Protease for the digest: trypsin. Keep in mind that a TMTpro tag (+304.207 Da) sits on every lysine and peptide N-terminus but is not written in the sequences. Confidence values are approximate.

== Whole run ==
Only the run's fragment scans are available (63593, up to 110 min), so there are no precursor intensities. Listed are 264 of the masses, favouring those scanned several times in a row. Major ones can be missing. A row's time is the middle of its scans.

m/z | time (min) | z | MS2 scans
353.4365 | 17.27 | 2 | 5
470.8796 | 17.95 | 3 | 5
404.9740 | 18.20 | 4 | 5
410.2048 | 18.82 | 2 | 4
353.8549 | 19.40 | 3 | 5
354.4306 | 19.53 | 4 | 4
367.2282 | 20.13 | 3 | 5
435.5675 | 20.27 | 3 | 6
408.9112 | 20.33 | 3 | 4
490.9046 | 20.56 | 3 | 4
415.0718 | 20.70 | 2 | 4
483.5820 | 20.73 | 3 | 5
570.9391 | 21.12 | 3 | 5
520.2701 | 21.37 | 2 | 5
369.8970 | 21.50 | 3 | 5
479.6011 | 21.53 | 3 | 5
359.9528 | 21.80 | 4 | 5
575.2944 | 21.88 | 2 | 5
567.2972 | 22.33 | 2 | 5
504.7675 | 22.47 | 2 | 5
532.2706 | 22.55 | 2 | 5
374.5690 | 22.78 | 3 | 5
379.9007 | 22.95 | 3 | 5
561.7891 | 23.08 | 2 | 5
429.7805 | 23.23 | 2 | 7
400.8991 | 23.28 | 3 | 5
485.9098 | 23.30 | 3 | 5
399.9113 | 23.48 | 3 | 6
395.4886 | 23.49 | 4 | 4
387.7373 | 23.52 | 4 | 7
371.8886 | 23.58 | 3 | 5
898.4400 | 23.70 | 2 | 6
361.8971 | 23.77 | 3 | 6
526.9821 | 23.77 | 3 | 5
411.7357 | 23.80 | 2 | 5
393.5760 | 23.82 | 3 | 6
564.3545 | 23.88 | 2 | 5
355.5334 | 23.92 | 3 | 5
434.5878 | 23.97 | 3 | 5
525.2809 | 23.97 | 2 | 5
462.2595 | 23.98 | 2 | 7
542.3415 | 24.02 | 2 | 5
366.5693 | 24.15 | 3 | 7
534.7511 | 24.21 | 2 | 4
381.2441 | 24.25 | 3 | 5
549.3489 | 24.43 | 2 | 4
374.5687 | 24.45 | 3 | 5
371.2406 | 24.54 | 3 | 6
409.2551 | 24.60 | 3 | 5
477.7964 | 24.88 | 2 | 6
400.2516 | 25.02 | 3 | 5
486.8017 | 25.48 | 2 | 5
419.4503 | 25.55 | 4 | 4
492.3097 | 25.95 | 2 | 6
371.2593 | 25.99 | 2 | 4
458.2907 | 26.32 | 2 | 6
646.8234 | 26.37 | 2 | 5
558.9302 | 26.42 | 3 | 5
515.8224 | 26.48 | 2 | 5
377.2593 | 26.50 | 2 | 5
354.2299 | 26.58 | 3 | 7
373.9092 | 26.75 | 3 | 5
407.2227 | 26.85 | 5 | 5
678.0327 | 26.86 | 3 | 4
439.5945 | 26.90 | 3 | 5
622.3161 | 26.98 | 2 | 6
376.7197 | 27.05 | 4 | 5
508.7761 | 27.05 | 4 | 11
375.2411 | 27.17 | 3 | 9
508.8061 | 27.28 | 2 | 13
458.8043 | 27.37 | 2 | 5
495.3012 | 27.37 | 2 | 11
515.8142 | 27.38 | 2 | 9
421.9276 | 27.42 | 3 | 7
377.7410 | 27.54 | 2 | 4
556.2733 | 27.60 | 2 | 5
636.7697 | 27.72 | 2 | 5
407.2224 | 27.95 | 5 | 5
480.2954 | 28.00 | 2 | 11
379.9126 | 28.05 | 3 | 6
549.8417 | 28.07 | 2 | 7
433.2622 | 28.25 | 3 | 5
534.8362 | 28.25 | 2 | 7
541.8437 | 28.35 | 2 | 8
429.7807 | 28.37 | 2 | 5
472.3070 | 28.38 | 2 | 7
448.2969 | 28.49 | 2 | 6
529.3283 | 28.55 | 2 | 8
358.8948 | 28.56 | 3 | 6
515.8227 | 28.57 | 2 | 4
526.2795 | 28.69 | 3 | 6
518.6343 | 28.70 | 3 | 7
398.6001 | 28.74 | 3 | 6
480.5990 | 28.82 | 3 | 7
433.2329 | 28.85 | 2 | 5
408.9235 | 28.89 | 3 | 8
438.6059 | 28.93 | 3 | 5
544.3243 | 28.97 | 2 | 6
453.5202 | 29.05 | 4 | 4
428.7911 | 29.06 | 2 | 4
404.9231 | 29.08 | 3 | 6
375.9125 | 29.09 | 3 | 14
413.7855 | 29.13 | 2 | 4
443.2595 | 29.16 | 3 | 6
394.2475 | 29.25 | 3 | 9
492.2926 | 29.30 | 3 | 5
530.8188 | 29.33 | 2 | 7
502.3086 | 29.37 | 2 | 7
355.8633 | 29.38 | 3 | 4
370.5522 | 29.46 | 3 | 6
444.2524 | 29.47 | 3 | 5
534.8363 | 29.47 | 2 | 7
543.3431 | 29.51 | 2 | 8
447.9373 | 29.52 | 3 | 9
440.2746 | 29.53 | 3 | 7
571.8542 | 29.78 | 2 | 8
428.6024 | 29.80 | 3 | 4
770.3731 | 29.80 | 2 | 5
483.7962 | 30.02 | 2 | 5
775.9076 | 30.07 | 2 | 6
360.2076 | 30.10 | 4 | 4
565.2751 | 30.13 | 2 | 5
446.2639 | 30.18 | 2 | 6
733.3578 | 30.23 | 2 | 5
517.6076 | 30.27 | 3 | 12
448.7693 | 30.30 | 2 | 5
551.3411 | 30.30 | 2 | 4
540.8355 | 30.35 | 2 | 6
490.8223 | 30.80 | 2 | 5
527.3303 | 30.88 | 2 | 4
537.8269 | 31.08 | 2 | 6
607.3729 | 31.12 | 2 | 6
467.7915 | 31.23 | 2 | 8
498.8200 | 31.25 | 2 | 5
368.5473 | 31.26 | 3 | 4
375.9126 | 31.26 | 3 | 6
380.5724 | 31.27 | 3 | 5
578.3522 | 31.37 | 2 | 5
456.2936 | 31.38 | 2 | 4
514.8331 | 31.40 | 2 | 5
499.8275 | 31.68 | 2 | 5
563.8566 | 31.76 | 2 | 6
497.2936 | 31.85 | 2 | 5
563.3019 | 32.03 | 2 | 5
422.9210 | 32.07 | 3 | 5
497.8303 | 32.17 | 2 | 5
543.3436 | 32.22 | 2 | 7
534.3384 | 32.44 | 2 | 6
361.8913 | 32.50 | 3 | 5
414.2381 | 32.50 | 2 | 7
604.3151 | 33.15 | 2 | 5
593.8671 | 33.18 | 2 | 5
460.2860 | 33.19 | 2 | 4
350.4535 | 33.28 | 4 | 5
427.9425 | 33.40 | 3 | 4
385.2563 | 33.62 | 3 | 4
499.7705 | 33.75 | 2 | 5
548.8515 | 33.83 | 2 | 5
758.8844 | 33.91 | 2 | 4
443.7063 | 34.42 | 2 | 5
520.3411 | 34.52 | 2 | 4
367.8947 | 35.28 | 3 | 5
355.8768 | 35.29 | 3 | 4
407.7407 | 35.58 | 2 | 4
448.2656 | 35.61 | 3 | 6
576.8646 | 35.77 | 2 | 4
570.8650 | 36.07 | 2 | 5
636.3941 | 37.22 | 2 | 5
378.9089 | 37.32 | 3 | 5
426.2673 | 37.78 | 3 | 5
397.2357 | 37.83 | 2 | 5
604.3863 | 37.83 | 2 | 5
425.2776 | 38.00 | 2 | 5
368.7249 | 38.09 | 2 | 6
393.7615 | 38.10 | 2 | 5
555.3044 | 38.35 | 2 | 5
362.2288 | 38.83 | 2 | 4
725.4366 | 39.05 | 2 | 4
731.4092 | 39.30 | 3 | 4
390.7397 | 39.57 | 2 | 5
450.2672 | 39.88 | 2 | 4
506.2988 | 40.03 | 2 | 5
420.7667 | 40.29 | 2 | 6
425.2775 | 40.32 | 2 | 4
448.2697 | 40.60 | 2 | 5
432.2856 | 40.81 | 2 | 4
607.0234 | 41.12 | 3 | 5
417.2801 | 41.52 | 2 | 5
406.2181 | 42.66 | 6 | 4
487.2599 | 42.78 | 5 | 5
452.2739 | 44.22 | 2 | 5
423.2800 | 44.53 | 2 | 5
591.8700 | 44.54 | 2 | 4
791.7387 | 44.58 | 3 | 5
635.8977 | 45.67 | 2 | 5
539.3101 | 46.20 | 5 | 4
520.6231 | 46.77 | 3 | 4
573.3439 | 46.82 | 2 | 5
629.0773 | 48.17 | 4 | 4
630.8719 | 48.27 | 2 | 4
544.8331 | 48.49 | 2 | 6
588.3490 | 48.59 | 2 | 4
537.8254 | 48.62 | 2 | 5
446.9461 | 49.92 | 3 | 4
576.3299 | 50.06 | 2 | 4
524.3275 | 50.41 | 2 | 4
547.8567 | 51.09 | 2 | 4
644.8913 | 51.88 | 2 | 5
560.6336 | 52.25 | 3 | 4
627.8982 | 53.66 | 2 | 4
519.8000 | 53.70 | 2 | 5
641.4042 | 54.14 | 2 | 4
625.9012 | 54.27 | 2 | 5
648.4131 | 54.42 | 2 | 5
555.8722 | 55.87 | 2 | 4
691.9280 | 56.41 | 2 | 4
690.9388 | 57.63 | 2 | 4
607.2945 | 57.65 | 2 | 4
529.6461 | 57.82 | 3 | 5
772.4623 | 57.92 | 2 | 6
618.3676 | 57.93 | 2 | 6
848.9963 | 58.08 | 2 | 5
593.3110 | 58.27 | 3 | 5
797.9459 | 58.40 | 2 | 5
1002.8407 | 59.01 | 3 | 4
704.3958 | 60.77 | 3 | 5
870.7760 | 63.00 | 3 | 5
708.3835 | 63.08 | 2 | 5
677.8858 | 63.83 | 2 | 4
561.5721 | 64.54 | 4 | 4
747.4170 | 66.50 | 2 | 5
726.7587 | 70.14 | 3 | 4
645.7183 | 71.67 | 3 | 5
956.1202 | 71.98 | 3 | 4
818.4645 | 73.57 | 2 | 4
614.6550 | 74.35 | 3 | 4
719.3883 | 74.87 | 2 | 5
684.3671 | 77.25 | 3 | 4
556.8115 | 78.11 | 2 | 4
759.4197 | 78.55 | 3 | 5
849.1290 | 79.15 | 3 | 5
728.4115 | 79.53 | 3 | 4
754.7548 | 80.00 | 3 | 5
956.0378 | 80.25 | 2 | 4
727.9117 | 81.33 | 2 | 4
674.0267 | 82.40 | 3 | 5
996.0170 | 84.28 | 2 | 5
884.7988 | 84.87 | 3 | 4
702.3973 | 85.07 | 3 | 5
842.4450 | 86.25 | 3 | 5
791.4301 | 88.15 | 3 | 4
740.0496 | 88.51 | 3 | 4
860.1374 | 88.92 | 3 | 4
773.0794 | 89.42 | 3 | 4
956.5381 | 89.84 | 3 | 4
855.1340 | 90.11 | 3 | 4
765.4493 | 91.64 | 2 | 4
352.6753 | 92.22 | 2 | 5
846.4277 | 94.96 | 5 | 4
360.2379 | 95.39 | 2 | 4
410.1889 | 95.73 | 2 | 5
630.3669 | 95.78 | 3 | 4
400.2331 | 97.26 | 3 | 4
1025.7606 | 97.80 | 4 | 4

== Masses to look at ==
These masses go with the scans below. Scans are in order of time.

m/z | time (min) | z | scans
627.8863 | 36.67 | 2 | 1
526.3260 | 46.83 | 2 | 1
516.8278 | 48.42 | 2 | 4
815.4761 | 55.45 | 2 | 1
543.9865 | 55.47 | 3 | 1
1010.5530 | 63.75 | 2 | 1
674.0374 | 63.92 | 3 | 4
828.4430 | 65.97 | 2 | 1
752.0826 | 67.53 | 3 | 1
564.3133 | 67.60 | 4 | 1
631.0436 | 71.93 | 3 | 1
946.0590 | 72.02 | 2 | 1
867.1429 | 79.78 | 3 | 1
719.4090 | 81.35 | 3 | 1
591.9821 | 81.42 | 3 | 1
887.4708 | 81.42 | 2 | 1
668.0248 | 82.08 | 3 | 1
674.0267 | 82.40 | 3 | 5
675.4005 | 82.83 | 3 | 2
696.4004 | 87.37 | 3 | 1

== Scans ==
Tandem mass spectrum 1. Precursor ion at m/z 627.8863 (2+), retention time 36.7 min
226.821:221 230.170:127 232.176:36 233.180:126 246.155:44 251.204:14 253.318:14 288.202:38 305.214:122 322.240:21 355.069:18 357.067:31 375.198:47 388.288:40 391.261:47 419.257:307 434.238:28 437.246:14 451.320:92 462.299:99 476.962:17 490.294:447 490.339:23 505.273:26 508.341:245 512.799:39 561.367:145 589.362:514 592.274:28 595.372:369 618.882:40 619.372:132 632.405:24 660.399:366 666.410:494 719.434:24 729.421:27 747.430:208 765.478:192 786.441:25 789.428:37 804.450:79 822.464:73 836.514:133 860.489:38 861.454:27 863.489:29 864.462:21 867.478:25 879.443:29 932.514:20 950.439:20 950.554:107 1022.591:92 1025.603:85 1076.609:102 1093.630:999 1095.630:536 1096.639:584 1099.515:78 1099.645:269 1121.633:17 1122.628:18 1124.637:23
Peptide call: NAVASGK
Est. probability: 99%
Peak identities: 305.214 cleaved tag | 391.261 a1 | 419.257 b1 | 451.320 y1 | 462.299 a2 | 490.294 b2 | 508.341 y2 | 561.367 a3 | 589.362 b3 | 595.372 y3 | 618.882 prec-H2O++ | 619.372 prec-NH3++ | 632.405 a4 | 660.399 b4 | 666.410 y4 | 719.434 a5 | 729.421 b5-H2O | 747.430 b5 | 765.478 y5 | 786.441 b6-H2O | 804.450 b6 | 836.514 y6

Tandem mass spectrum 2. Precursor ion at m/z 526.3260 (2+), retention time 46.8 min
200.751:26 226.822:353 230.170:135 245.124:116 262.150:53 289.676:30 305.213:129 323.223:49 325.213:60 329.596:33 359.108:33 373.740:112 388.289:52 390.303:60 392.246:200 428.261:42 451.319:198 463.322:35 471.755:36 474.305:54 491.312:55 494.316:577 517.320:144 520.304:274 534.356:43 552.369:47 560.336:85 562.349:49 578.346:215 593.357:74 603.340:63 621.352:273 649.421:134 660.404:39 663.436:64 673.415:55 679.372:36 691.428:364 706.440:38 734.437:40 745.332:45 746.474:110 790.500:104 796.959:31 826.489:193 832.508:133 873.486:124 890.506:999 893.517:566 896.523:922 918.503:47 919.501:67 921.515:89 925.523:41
Peptide call: SVSLVSR
Est. probability: 70%
Next best: something unlisted (prob. 30%)
Peak identities: 245.124 y2-NH3 | 262.150 y2 | 305.213 cleaved tag | 392.246 b1 | 463.322 a2 | 474.305 y4 | 491.312 b2 | 517.320 prec-H2O++ | 560.336 b3-H2O | 578.346 b3 | 660.404 y6 | 663.436 a4 | 673.415 b4-H2O | 691.428 b4 | 790.500 b5

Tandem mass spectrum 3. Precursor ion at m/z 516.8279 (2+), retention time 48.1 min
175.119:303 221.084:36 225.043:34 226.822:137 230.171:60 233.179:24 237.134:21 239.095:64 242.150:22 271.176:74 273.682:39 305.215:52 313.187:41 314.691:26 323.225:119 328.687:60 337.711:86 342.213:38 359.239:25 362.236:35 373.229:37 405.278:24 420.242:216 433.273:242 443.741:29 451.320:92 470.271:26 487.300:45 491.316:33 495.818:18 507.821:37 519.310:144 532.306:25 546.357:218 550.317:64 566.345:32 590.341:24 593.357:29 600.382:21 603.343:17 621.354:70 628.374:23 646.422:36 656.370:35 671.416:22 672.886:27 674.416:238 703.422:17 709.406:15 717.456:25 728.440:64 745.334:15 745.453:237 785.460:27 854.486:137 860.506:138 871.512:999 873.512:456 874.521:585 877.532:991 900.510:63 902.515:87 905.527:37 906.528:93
Peptide call: GAIQALR
Est. probability: 95%
Peak identities: 175.119 y1 | 271.176 y2-NH3 | 305.215 cleaved tag | 313.187 AIQ internal | 342.213 y3-NH3 | 359.239 y3 | 362.236 b1 | 405.278 a2 | 433.273 b2 | 470.271 y4-NH3 | 487.300 y4 | 507.821 prec-H2O++ | 546.357 b3 | 600.382 y5 | 646.422 a4 | 671.416 y6 | 674.416 b4 | 717.456 a5 | 745.453 b5

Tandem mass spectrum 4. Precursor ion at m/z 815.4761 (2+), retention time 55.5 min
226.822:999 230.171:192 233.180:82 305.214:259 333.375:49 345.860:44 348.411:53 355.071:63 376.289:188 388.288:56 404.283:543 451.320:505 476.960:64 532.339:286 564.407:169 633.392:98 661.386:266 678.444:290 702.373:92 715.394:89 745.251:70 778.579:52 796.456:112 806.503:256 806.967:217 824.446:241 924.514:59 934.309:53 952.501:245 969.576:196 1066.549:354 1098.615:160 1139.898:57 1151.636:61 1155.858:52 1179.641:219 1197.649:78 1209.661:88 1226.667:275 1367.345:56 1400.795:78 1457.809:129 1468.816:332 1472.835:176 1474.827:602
Peptide call: VQEYQNLK
Est. probability: 99%
Peak identities: 305.214 cleaved tag | 376.289 a1 | 404.283 b1 | 451.320 y1 | 532.339 b2 | 564.407 y2 | 633.392 a3 | 661.386 b3 | 678.444 y3 | 796.456 a4 | 806.503 y4 | 806.967 prec-NH3++ | 824.446 b4 | 924.514 a5 | 952.501 b5 | 969.576 y5 | 1066.549 b6 | 1098.615 y6 | 1151.636 a7 | 1179.641 b7 | 1209.661 y7-NH3 | 1226.667 y7

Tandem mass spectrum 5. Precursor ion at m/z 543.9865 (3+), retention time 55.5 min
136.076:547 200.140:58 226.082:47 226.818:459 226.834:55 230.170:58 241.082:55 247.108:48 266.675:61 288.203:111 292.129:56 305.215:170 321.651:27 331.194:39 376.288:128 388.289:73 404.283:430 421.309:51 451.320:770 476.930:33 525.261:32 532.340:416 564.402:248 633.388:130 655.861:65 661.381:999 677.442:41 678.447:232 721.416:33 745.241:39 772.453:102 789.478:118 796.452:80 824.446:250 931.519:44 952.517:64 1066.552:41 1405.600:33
The same neutral mass as scan 4, at another charge and at about the same time. Shared peaks include that scan's b1, b2, b3, b4, b6, y1, y2 and y3.
Peptide call: VQEYQNLK
Est. probability: 99%
Peak identities: 136.076 imm(Y) | 292.129 YQ internal | 305.215 cleaved tag | 376.288 a1 | 404.283 b1 | 451.320 y1 | 532.340 b2 | 564.402 y2 | 633.388 a3 | 661.381 b3 | 678.447 y3 | 789.478 y4-NH3 | 796.452 a4 | 824.446 b4 | 1066.552 b6

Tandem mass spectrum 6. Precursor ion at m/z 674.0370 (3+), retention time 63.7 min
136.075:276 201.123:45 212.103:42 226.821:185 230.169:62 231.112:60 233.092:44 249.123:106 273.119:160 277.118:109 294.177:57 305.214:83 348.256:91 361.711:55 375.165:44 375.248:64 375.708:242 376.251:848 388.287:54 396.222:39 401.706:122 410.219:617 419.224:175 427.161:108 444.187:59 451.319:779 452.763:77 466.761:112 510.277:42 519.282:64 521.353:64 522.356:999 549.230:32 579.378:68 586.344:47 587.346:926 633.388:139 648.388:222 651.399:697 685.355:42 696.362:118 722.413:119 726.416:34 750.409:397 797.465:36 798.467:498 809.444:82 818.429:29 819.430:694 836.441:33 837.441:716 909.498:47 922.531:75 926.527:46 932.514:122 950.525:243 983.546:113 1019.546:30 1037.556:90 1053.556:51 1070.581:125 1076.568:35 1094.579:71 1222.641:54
Peptide call: APNYSISGQFEAK
Est. probability: 99%
Peak identities: 136.075 imm(Y) | 201.123 SI internal | 212.103 PN internal | 249.123 FE-CO internal | 273.119 SGQ internal | 277.118 FE internal | 305.214 cleaved tag | 348.256 a1 | 375.165 PNY internal | 376.251 b1 | 451.319 y1 | 522.356 y2 | 587.346 b3 | 633.388 y3-H2O | 651.399 y3 | 722.413 a4 | 750.409 b4 | 798.467 y4 | 809.444 a5 | 819.430 b5-H2O | 837.441 b5 | 909.498 y5-NH3 | 922.531 a6 | 926.527 y5 | 932.514 b6-H2O | 950.525 b6 | 983.546 y6 | 1019.546 b7-H2O | 1037.556 b7 | 1053.556 y7-NH3 | 1070.581 y7 | 1076.568 b8-H2O | 1094.579 b8 | 1222.641 b9

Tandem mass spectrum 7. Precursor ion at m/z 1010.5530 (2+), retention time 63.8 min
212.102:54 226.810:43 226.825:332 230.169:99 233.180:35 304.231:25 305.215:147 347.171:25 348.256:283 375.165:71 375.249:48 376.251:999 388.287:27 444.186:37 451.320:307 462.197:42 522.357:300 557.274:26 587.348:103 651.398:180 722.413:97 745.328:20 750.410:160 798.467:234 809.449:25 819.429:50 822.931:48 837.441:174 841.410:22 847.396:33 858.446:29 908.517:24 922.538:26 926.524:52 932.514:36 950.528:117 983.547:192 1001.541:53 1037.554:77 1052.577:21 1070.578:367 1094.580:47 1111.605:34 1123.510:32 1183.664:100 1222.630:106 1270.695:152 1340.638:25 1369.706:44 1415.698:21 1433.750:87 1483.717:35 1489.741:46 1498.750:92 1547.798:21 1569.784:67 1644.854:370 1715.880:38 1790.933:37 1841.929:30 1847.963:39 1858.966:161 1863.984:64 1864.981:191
The same neutral mass as scan 6, in a different charge state and at about the same time. Shared peaks include scan 6's b9, y1, y2, y3, y4, y5, y6 and y7.
Peptide call: APNYSISGQFEAK
Est. probability: 99%
Peak identities: 212.102 PN internal | 305.215 cleaved tag | 348.256 a1 | 375.165 PNY internal | 376.251 b1 | 451.320 y1 | 462.197 PNYS internal | 522.357 y2 | 587.348 b3 | 651.398 y3 | 722.413 a4 | 750.410 b4 | 798.467 y4 | 809.449 a5 | 819.429 b5-H2O | 822.931 y12++ | 837.441 b5 | 908.517 y5-H2O | 926.524 y5 | 932.514 b6-H2O | 950.528 b6 | 983.547 y6 | 1001.541 prec-H2O++ | 1037.554 b7 | 1052.577 y7-H2O | 1070.578 y7 | 1094.580 b8 | 1183.664 y8 | 1222.630 b9 | 1270.695 y9 | 1369.706 b10 | 1433.750 y10 | 1498.750 b11 | 1547.798 y11 | 1569.784 b12 | 1644.854 y12

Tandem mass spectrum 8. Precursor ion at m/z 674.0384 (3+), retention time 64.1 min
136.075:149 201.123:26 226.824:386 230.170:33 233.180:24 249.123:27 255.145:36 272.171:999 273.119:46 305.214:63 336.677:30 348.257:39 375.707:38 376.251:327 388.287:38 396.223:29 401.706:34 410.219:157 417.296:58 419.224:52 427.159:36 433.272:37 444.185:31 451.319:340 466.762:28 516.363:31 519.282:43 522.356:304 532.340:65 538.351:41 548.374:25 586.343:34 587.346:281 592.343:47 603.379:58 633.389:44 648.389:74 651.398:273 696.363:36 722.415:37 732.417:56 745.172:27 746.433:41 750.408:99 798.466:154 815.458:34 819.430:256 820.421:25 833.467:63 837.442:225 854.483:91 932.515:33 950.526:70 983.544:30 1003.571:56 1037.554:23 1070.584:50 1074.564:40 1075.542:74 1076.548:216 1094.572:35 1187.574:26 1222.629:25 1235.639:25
Same neutral mass as scan 7, in a different charge state and at about the same time. Recurring here: scan 7's b8, b9, y1, y2, y3, y4, y6 and y7.
Peptide call: APNYSISGQFEAK
Est. probability: 99%
Peak identities: 136.075 imm(Y) | 201.123 SI internal | 273.119 SGQ internal | 305.214 cleaved tag | 348.257 a1 | 376.251 b1 | 451.319 y1 | 522.356 y2 | 587.346 b3 | 633.389 y3-H2O | 651.398 y3 | 722.415 a4 | 750.408 b4 | 798.466 y4 | 819.430 b5-H2O | 820.421 b5-NH3 | 837.442 b5 | 932.515 b6-H2O | 950.526 b6 | 983.544 y6 | 1037.554 b7 | 1070.584 y7 | 1094.572 b8 | 1222.629 b9

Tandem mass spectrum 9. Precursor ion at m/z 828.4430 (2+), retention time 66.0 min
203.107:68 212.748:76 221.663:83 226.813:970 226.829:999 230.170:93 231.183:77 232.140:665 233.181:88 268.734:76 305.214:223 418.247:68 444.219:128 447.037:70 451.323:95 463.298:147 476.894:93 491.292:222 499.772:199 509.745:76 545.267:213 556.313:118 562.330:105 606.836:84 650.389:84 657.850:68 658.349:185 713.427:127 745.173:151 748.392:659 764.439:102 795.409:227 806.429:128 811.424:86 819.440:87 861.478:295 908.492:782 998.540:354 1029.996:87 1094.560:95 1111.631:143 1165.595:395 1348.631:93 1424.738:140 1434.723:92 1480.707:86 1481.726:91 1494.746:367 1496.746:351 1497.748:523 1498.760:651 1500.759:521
Peptide call: WAADIHITPDGR
Est. probability: 99%
Peak identities: 232.140 y2 | 305.214 cleaved tag | 444.219 y4 | 463.298 a1 | 491.292 b1 | 499.772 b6++ | 545.267 y5 | 556.313 b7++ | 562.330 b2 | 606.836 b8++ | 658.349 y6 | 748.392 b4 | 795.409 y7 | 819.440 prec-H2O++ | 861.478 b5 | 908.492 y8 | 998.540 b6 | 1094.560 y10 | 1165.595 y11 | 1424.738 b10

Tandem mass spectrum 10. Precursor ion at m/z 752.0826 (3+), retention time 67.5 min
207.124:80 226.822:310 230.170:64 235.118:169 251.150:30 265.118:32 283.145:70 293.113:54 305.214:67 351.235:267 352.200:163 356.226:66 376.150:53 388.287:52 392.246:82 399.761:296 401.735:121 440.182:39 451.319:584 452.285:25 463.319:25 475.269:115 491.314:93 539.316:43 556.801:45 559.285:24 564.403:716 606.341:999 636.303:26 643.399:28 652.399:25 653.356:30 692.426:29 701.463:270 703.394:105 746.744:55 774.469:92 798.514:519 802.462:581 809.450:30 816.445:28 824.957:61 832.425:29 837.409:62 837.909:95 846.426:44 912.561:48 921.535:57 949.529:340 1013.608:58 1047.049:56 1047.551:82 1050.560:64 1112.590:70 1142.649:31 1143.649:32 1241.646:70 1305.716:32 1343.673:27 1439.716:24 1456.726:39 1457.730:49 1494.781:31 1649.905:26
Peptide call: SVDPVFYETNPHLK
Est. probability: 99%
Peak identities: 207.124 PH-CO internal | 235.118 PH internal | 251.150 HL internal | 265.118 YE-CO internal | 293.113 YE internal | 305.214 cleaved tag | 351.235 y3++ | 392.246 b1 | 399.761 y4++ | 440.182 FYE internal | 451.319 y1 | 463.319 a2 | 491.314 b2 | 564.403 y2 | 606.341 b3 | 636.303 PVFYE internal | 653.356 y8++ | 701.463 y3 | 703.394 b4 | 774.469 a5 | 798.514 y4 | 802.462 b5 | 816.445 y11-NH3++ | 824.957 y11++ | 837.409 b12-NH3++ | 837.909 b12-NH3++ isotope | 912.561 y5 | 921.535 a6 | 949.529 b6 | 1013.608 y6 | 1112.590 b7 | 1142.649 y7 | 1143.649 y7 isotope | 1241.646 b8 | 1305.716 y8 | 1456.726 b10 | 1457.730 b10 isotope

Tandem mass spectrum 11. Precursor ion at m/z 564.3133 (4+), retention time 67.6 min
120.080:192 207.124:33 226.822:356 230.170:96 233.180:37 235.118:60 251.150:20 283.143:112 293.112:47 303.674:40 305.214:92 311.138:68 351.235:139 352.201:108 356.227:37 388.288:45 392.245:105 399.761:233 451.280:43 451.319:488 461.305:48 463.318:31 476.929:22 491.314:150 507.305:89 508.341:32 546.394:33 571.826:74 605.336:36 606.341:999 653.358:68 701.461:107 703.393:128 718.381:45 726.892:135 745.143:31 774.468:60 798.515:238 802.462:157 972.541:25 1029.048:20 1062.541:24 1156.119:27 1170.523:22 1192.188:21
Same neutral mass as scan 10, at another charge and at about the same time. Recurring here: that scan's b4, b5, y1, y3, y3++, y4, y4++ and y8++.
Peptide call: SVDPVFYETNPHLK
Est. probability: 99%
Peak identities: 120.080 imm(F) | 207.124 PH-CO internal | 235.118 PH internal | 251.150 HL internal | 283.143 FY-CO internal | 293.112 YE internal | 305.214 cleaved tag | 311.138 FY internal | 351.235 y3++ | 392.245 b1 | 399.761 y4++ | 451.319 y1 | 463.318 a2 | 491.314 b2 | 507.305 y6++ | 546.394 y2-H2O | 571.826 y7++ | 606.341 b3 | 653.358 y8++ | 701.461 y3 | 703.393 b4 | 718.381 y9-NH3++ | 726.892 y9++ | 774.468 a5 | 798.515 y4 | 802.462 b5

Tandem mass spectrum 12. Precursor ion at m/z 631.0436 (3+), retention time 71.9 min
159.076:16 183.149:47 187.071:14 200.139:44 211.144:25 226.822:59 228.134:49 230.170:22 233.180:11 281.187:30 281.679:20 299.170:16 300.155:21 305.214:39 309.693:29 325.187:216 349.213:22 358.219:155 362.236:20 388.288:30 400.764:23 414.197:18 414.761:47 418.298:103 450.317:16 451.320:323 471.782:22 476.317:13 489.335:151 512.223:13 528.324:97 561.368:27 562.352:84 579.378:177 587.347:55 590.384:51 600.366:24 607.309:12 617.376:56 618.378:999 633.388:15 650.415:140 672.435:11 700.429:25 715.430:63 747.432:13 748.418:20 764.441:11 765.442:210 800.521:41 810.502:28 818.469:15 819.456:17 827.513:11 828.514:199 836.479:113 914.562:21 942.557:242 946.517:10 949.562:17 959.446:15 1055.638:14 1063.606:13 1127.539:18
Peptide call: LAEPINLADAQK
Est. probability: 99%
Peak identities: 159.076 AD-CO internal | 183.149 PI-CO internal | 187.071 AD internal | 200.139 IN-CO internal | 211.144 PI internal | 228.134 IN internal | 281.679 y2-NH3++ | 299.170 NLA internal | 300.155 LAD internal | 305.214 cleaved tag | 325.187 PIN internal | 414.197 NLAD internal | 418.298 b1 | 451.320 y1 | 489.335 b2 | 561.368 y2-H2O | 562.352 y2-NH3 | 579.378 y2 | 590.384 a3 | 600.366 b3-H2O | 618.378 b3 | 633.388 y3-NH3 | 650.415 y3 | 715.430 b4 | 747.432 y4-H2O | 748.418 y4-NH3 | 765.442 y4 | 800.521 a5 | 810.502 b5-H2O | 818.469 y5-H2O | 819.456 y5-NH3 | 828.514 b5 | 836.479 y5 | 914.562 a6 | 942.557 b6 | 949.562 y6 | 1055.638 b7 | 1063.606 y7

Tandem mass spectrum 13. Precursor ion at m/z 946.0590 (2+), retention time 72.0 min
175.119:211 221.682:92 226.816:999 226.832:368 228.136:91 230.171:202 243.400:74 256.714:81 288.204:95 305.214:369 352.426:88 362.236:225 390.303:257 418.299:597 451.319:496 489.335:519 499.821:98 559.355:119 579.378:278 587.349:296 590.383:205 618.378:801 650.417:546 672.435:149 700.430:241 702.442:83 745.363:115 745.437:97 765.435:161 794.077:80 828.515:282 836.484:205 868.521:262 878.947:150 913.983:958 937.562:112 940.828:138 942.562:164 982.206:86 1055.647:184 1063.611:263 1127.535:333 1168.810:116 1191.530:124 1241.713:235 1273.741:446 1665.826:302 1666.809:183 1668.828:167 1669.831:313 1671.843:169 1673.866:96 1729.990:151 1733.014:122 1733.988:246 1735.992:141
The same neutral mass as scan 12, in a different charge state and at about the same time. Shared peaks include scan 12's b6, b7, y1, y2, y3, y4, y5 and y7.
Peptide call: LAEPINLADAQK
Est. probability: 99%
Peak identities: 228.136 IN internal | 305.214 cleaved tag | 390.303 a1 | 418.299 b1 | 451.319 y1 | 489.335 b2 | 579.378 y2 | 590.383 a3 | 618.378 b3 | 650.417 y3 | 765.435 y4 | 828.515 b5 | 836.484 y5 | 937.562 prec-NH3++ | 942.562 b6 | 1055.647 b7 | 1063.611 y7 | 1241.713 b9 | 1273.741 y9

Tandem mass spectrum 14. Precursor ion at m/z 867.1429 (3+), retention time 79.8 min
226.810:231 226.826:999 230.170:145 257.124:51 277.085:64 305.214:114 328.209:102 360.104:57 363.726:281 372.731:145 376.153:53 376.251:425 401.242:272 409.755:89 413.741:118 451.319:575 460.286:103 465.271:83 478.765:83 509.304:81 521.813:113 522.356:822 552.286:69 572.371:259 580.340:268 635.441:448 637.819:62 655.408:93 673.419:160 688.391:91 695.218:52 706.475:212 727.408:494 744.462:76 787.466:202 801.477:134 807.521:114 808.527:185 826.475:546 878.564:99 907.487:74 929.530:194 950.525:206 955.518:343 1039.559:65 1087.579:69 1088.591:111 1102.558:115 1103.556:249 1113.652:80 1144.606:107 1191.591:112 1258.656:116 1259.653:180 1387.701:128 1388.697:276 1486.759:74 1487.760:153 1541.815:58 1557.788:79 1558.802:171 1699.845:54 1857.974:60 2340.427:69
Peptide call: APVTAGQLAVENGHYVVETLAR
Est. probability: 99%
Peak identities: 257.124 AGQ internal | 305.214 cleaved tag | 376.251 b1 | 460.286 y4 | 572.371 b3 | 655.408 b4-H2O | 673.419 b4 | 688.391 y6 | 744.462 b5 | 787.466 y7 | 801.477 b6 | 929.530 b7 | 950.525 y8 | 1087.579 y9 | 1113.652 b9 | 1144.606 y10 | 1258.656 y11 | 1387.701 y12 | 1486.759 y13 | 1557.788 y14
Probable second peptide in the scan: GFAFVEM(+15.99)STDDEAATAIAK, 3+, precursor 866.78. Ions: 451.319 y1 | 509.304 b2 | 522.356 y2 | 580.340 b3 | 635.441 y3 | 706.475 y4 | 727.408 b4 | 807.521 y5 | 826.475 b5 | 878.564 y6 | 955.518 b6 | 1102.558 b7

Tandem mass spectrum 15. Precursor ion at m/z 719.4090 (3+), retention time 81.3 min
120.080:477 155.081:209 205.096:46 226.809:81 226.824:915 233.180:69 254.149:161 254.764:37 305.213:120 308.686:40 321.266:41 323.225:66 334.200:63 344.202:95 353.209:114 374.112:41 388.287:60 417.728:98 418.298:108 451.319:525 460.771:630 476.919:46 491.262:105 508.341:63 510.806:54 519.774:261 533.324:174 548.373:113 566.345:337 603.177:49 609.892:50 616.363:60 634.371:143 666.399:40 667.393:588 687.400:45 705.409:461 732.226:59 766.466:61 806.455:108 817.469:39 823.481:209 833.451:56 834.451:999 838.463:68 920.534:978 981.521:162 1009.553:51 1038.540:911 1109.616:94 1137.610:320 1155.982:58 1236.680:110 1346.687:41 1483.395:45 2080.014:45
Peptide call: LDTAEFGVVPGVTDK
Est. probability: 99%
Peak identities: 120.080 imm(F) | 155.081 PG internal | 205.096 FG internal | 254.149 VPG internal | 305.213 cleaved tag | 334.200 y3++ | 418.298 b1 | 451.319 y1 | 460.771 y6++ | 533.324 b2 | 566.345 y2 | 616.363 b3-H2O | 634.371 b3 | 667.393 y3 | 687.400 b4-H2O | 705.409 b4 | 766.466 y4 | 806.455 y5-NH3 | 823.481 y5 | 834.451 b5 | 920.534 y6 | 981.521 b6 | 1038.540 b7 | 1109.616 a8 | 1137.610 b8 | 1236.680 b9

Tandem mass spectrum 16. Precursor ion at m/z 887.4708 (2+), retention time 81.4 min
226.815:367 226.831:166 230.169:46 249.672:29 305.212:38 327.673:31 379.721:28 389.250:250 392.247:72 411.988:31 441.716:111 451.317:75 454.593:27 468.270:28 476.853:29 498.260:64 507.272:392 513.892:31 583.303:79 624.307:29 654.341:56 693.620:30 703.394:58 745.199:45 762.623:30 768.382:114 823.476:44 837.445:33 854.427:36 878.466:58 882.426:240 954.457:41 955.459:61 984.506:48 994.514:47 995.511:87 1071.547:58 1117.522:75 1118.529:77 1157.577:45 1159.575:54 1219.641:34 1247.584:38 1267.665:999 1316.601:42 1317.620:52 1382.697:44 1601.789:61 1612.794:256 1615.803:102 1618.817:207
Peptide call: SDPVSFGYLDLTR
Est. probability: 99%
Peak identities: 305.212 cleaved tag | 389.250 y3 | 392.247 b1 | 507.272 b2 | 703.394 b4 | 837.445 y7 | 878.466 prec-H2O++ | 984.506 y8 | 994.514 b7 | 1071.547 y9 | 1157.577 b8 | 1267.665 y11 | 1382.697 y12
Probable second peptide in the scan: YDANNIYLAAQYTQTYNATR, 3+, precursor 886.77. Ions: 583.303 b2 | 624.307 y5 | 654.341 b3 | 768.382 b4 | 882.426 b5 | 954.457 y8 | 995.511 b6 | 1117.522 y9

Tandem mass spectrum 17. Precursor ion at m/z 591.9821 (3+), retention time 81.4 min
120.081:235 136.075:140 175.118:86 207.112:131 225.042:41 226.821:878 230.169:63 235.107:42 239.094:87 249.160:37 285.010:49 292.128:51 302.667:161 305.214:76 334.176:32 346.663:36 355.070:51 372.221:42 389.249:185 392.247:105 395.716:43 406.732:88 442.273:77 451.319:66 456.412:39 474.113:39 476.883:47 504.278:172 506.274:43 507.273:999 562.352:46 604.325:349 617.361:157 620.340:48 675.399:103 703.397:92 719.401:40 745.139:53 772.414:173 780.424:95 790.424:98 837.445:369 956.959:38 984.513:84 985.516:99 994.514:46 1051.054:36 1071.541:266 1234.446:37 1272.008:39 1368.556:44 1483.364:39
The same neutral mass as scan 16, in a different charge state and at about the same time. The peaks in common include scan 16's b1, b2, b4, b7, y3, y7, y8 and y9.
Peptide call: SDPVSFGYLDLTR
Est. probability: 99%
Peak identities: 120.081 imm(F) | 136.075 imm(Y) | 175.118 y1 | 207.112 SF-CO internal | 235.107 SF internal | 292.128 SFG internal | 305.214 cleaved tag | 334.176 VSF internal | 372.221 y3-NH3 | 389.249 y3 | 392.247 b1 | 504.278 y4 | 507.273 b2 | 604.325 b3 | 617.361 y5 | 675.399 a4 | 703.397 b4 | 772.414 b5-H2O | 780.424 y6 | 790.424 b5 | 837.445 y7 | 984.513 y8 | 985.516 y8 isotope | 994.514 b7 | 1071.541 y9

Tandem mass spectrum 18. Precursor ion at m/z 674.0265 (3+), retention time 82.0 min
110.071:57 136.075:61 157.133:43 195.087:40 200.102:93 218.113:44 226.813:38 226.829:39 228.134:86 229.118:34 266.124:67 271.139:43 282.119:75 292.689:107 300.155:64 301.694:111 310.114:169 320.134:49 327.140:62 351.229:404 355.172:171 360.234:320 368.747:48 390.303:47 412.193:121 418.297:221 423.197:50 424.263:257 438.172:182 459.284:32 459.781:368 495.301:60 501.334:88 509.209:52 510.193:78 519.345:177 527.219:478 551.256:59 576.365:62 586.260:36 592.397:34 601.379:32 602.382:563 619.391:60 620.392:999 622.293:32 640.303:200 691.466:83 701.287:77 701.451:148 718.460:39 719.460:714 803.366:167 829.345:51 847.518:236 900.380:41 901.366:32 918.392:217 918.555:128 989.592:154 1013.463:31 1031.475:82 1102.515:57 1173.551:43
Peptide call: ITTVQAAIDYIN(+0.98)GHQA
Est. probability: 99%
Peak identities: 110.071 imm(H) | 136.075 imm(Y) | 195.087 GH internal | 200.102 y2-H2O | 218.113 y2 | 228.134 VQ internal | 229.118 ID internal | 266.124 HQ internal | 271.139 QAA internal | 300.155 AID internal | 310.114 N(+0.98)GH internal | 355.172 y3 | 390.303 a1 | 412.193 y4 | 418.297 b1 | 423.197 IN(+0.98)GH internal | 438.172 N(+0.98)GHQ internal | 501.334 b2-H2O | 510.193 y5-NH3 | 519.345 b2 | 527.219 y5 | 592.397 a3 | 602.382 b3-H2O | 620.392 b3 | 640.303 y6 | 691.466 a4 | 701.451 b4-H2O | 719.460 b4 | 803.366 y7 | 847.518 b5 | 900.380 y8-H2O | 901.366 y8-NH3 | 918.392 y8 | 918.555 b6 | 989.592 b7 | 1013.463 y9-H2O | 1031.475 y9 | 1102.515 y10 | 1173.551 y11

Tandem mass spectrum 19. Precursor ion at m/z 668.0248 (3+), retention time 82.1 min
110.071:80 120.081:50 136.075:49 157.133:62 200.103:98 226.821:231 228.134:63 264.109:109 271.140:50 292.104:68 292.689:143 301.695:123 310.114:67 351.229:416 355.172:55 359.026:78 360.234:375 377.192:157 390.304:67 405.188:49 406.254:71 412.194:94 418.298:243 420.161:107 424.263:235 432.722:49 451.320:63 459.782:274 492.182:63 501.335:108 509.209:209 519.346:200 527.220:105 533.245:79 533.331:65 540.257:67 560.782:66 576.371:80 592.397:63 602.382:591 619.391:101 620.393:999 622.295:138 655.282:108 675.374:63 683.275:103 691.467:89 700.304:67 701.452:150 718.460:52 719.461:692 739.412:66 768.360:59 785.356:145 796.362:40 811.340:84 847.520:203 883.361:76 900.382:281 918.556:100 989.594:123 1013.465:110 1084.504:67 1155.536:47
Compared with scan 18, the neutral mass is about 18.01 Da lighter. Shared peaks include that scan's b2, b3, b4, b5, b6, b7, y3 and y4. Shifted by that mass: that scan's y5 to 509.209, y6 to 622.295, y7 to 785.356, y8 to 900.382, y9 to 1013.465.
Peptide call: ITTVQAAIDYIN(-17.03)GHQA
Est. probability: 75%
Next best: something unlisted (prob. 25%)
Peak identities: 110.071 imm(H) | 136.075 imm(Y) | 200.103 y2-H2O | 228.134 VQ internal | 271.140 QAA internal | 292.104 N(-17.03)GH internal | 355.172 y3 | 390.304 a1 | 405.188 IN(-17.03)GH internal | 412.194 y4 | 418.298 b1 | 420.161 N(-17.03)GHQ internal | 492.182 y5-NH3 | 501.335 b2-H2O | 509.209 y5 | 519.346 b2 | 592.397 a3 | 602.382 b3-H2O | 620.393 b3 | 622.295 y6 | 691.467 a4 | 701.452 b4-H2O | 719.461 b4 | 785.356 y7 | 847.520 b5 | 883.361 y8-NH3 | 900.382 y8 | 918.556 b6 | 989.594 b7 | 1013.465 y9 | 1084.504 y10 | 1155.536 y11

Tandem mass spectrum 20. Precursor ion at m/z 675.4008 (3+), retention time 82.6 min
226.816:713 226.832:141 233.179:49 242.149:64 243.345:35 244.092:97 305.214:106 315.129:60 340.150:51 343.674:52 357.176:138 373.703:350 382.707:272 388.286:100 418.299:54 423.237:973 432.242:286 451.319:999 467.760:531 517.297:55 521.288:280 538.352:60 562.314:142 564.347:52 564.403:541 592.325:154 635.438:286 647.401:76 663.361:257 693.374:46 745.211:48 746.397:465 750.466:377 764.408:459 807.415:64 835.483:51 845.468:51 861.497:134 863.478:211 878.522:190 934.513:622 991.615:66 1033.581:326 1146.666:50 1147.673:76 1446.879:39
Peptide call: TN(+0.98)AATVAVIQDALK
Est. probability: 98%
Peak identities: 242.149 IQ internal | 244.092 QD internal | 305.214 cleaved tag | 315.129 QDA internal | 357.176 IQD internal | 451.319 y1 | 521.288 b2 | 564.403 y2 | 592.325 b3 | 635.438 y3 | 663.361 b4 | 746.397 b5-H2O | 750.466 y4 | 764.408 b5 | 835.483 a6 | 845.468 b6-H2O | 861.497 y5-NH3 | 863.478 b6 | 878.522 y5 | 934.513 b7 | 991.615 y6 | 1033.581 b8 | 1146.666 b9

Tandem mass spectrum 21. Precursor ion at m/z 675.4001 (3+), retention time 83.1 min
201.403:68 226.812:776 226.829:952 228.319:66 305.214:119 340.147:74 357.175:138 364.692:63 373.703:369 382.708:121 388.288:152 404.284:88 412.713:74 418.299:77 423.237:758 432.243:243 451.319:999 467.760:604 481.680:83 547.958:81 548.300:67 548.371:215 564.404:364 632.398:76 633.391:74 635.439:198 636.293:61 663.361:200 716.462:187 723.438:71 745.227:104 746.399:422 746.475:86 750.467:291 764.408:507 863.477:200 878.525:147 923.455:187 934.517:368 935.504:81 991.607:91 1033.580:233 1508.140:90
Same precursor as scan 20 and at about the same time. Recurring here: that scan's b7, b8, y1, y2, y3, y4, y5 and y6.
Peptide call: TN(+0.98)AATVAVIQDALK
Est. probability: 95%
Peak identities: 305.214 cleaved tag | 357.175 IQD internal | 451.319 y1 | 564.404 y2 | 635.439 y3 | 663.361 b4 | 746.399 b5-H2O | 750.467 y4 | 764.408 b5 | 863.477 b6 | 878.525 y5 | 934.517 b7 | 991.607 y6 | 1033.580 b8

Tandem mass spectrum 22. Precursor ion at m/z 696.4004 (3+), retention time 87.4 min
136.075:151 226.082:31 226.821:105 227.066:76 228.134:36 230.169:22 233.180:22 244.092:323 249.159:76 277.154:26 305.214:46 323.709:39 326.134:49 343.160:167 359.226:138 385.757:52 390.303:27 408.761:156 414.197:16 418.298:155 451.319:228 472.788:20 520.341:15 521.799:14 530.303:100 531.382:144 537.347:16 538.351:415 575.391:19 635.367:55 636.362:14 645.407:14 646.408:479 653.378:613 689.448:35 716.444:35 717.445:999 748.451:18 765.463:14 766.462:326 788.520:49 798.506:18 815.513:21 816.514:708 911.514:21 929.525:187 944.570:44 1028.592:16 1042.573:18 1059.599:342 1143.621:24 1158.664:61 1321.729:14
Peptide call: LIN(+0.98)AVQDVYLDSK
Est. probability: 99%
Peak identities: 136.075 imm(Y) | 228.134 VQ internal | 244.092 QD internal | 249.159 YL-CO internal | 277.154 YL internal | 305.214 cleaved tag | 343.160 VQD internal | 390.303 a1 | 414.197 N(+0.98)AVQ internal | 418.298 b1 | 451.319 y1 | 520.341 y2-H2O | 531.382 b2 | 538.351 y2 | 635.367 y3-H2O | 646.408 b3 | 653.378 y3 | 689.448 a4 | 717.445 b4 | 748.451 y4-H2O | 766.462 y4 | 788.520 a5 | 798.506 b5-H2O | 816.514 b5 | 911.514 y5-H2O | 929.525 y5 | 944.570 b6 | 1028.592 y6 | 1042.573 b7-NH3 | 1059.599 b7 | 1143.621 y7 | 1158.664 b8 | 1321.729 b9

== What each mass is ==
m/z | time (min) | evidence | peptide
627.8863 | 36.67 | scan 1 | NAVASGK
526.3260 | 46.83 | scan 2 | SVSLVSR (uncertain)
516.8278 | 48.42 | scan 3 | GAIQALR
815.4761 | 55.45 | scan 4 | VQEYQNLK
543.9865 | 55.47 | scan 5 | VQEYQNLK
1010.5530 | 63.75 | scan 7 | APNYSISGQFEAK
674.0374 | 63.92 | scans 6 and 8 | APNYSISGQFEAK
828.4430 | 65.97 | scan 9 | WAADIHITPDGR
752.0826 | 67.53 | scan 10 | SVDPVFYETNPHLK
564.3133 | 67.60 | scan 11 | SVDPVFYETNPHLK
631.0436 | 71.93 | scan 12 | LAEPINLADAQK
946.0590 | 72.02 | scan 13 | LAEPINLADAQK
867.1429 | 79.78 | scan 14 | APVTAGQLAVENGHYVVETLAR
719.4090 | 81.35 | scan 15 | LDTAEFGVVPGVTDK
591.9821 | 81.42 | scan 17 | SDPVSFGYLDLTR
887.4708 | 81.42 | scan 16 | SDPVSFGYLDLTR
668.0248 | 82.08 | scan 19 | ITTVQAAIDYIN(-17.03)GHQA (uncertain)
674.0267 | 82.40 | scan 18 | ITTVQAAIDYIN(+0.98)GHQA
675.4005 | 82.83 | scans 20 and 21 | TN(+0.98)AATVAVIQDALK
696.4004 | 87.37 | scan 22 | LIN(+0.98)AVQDVYLDSK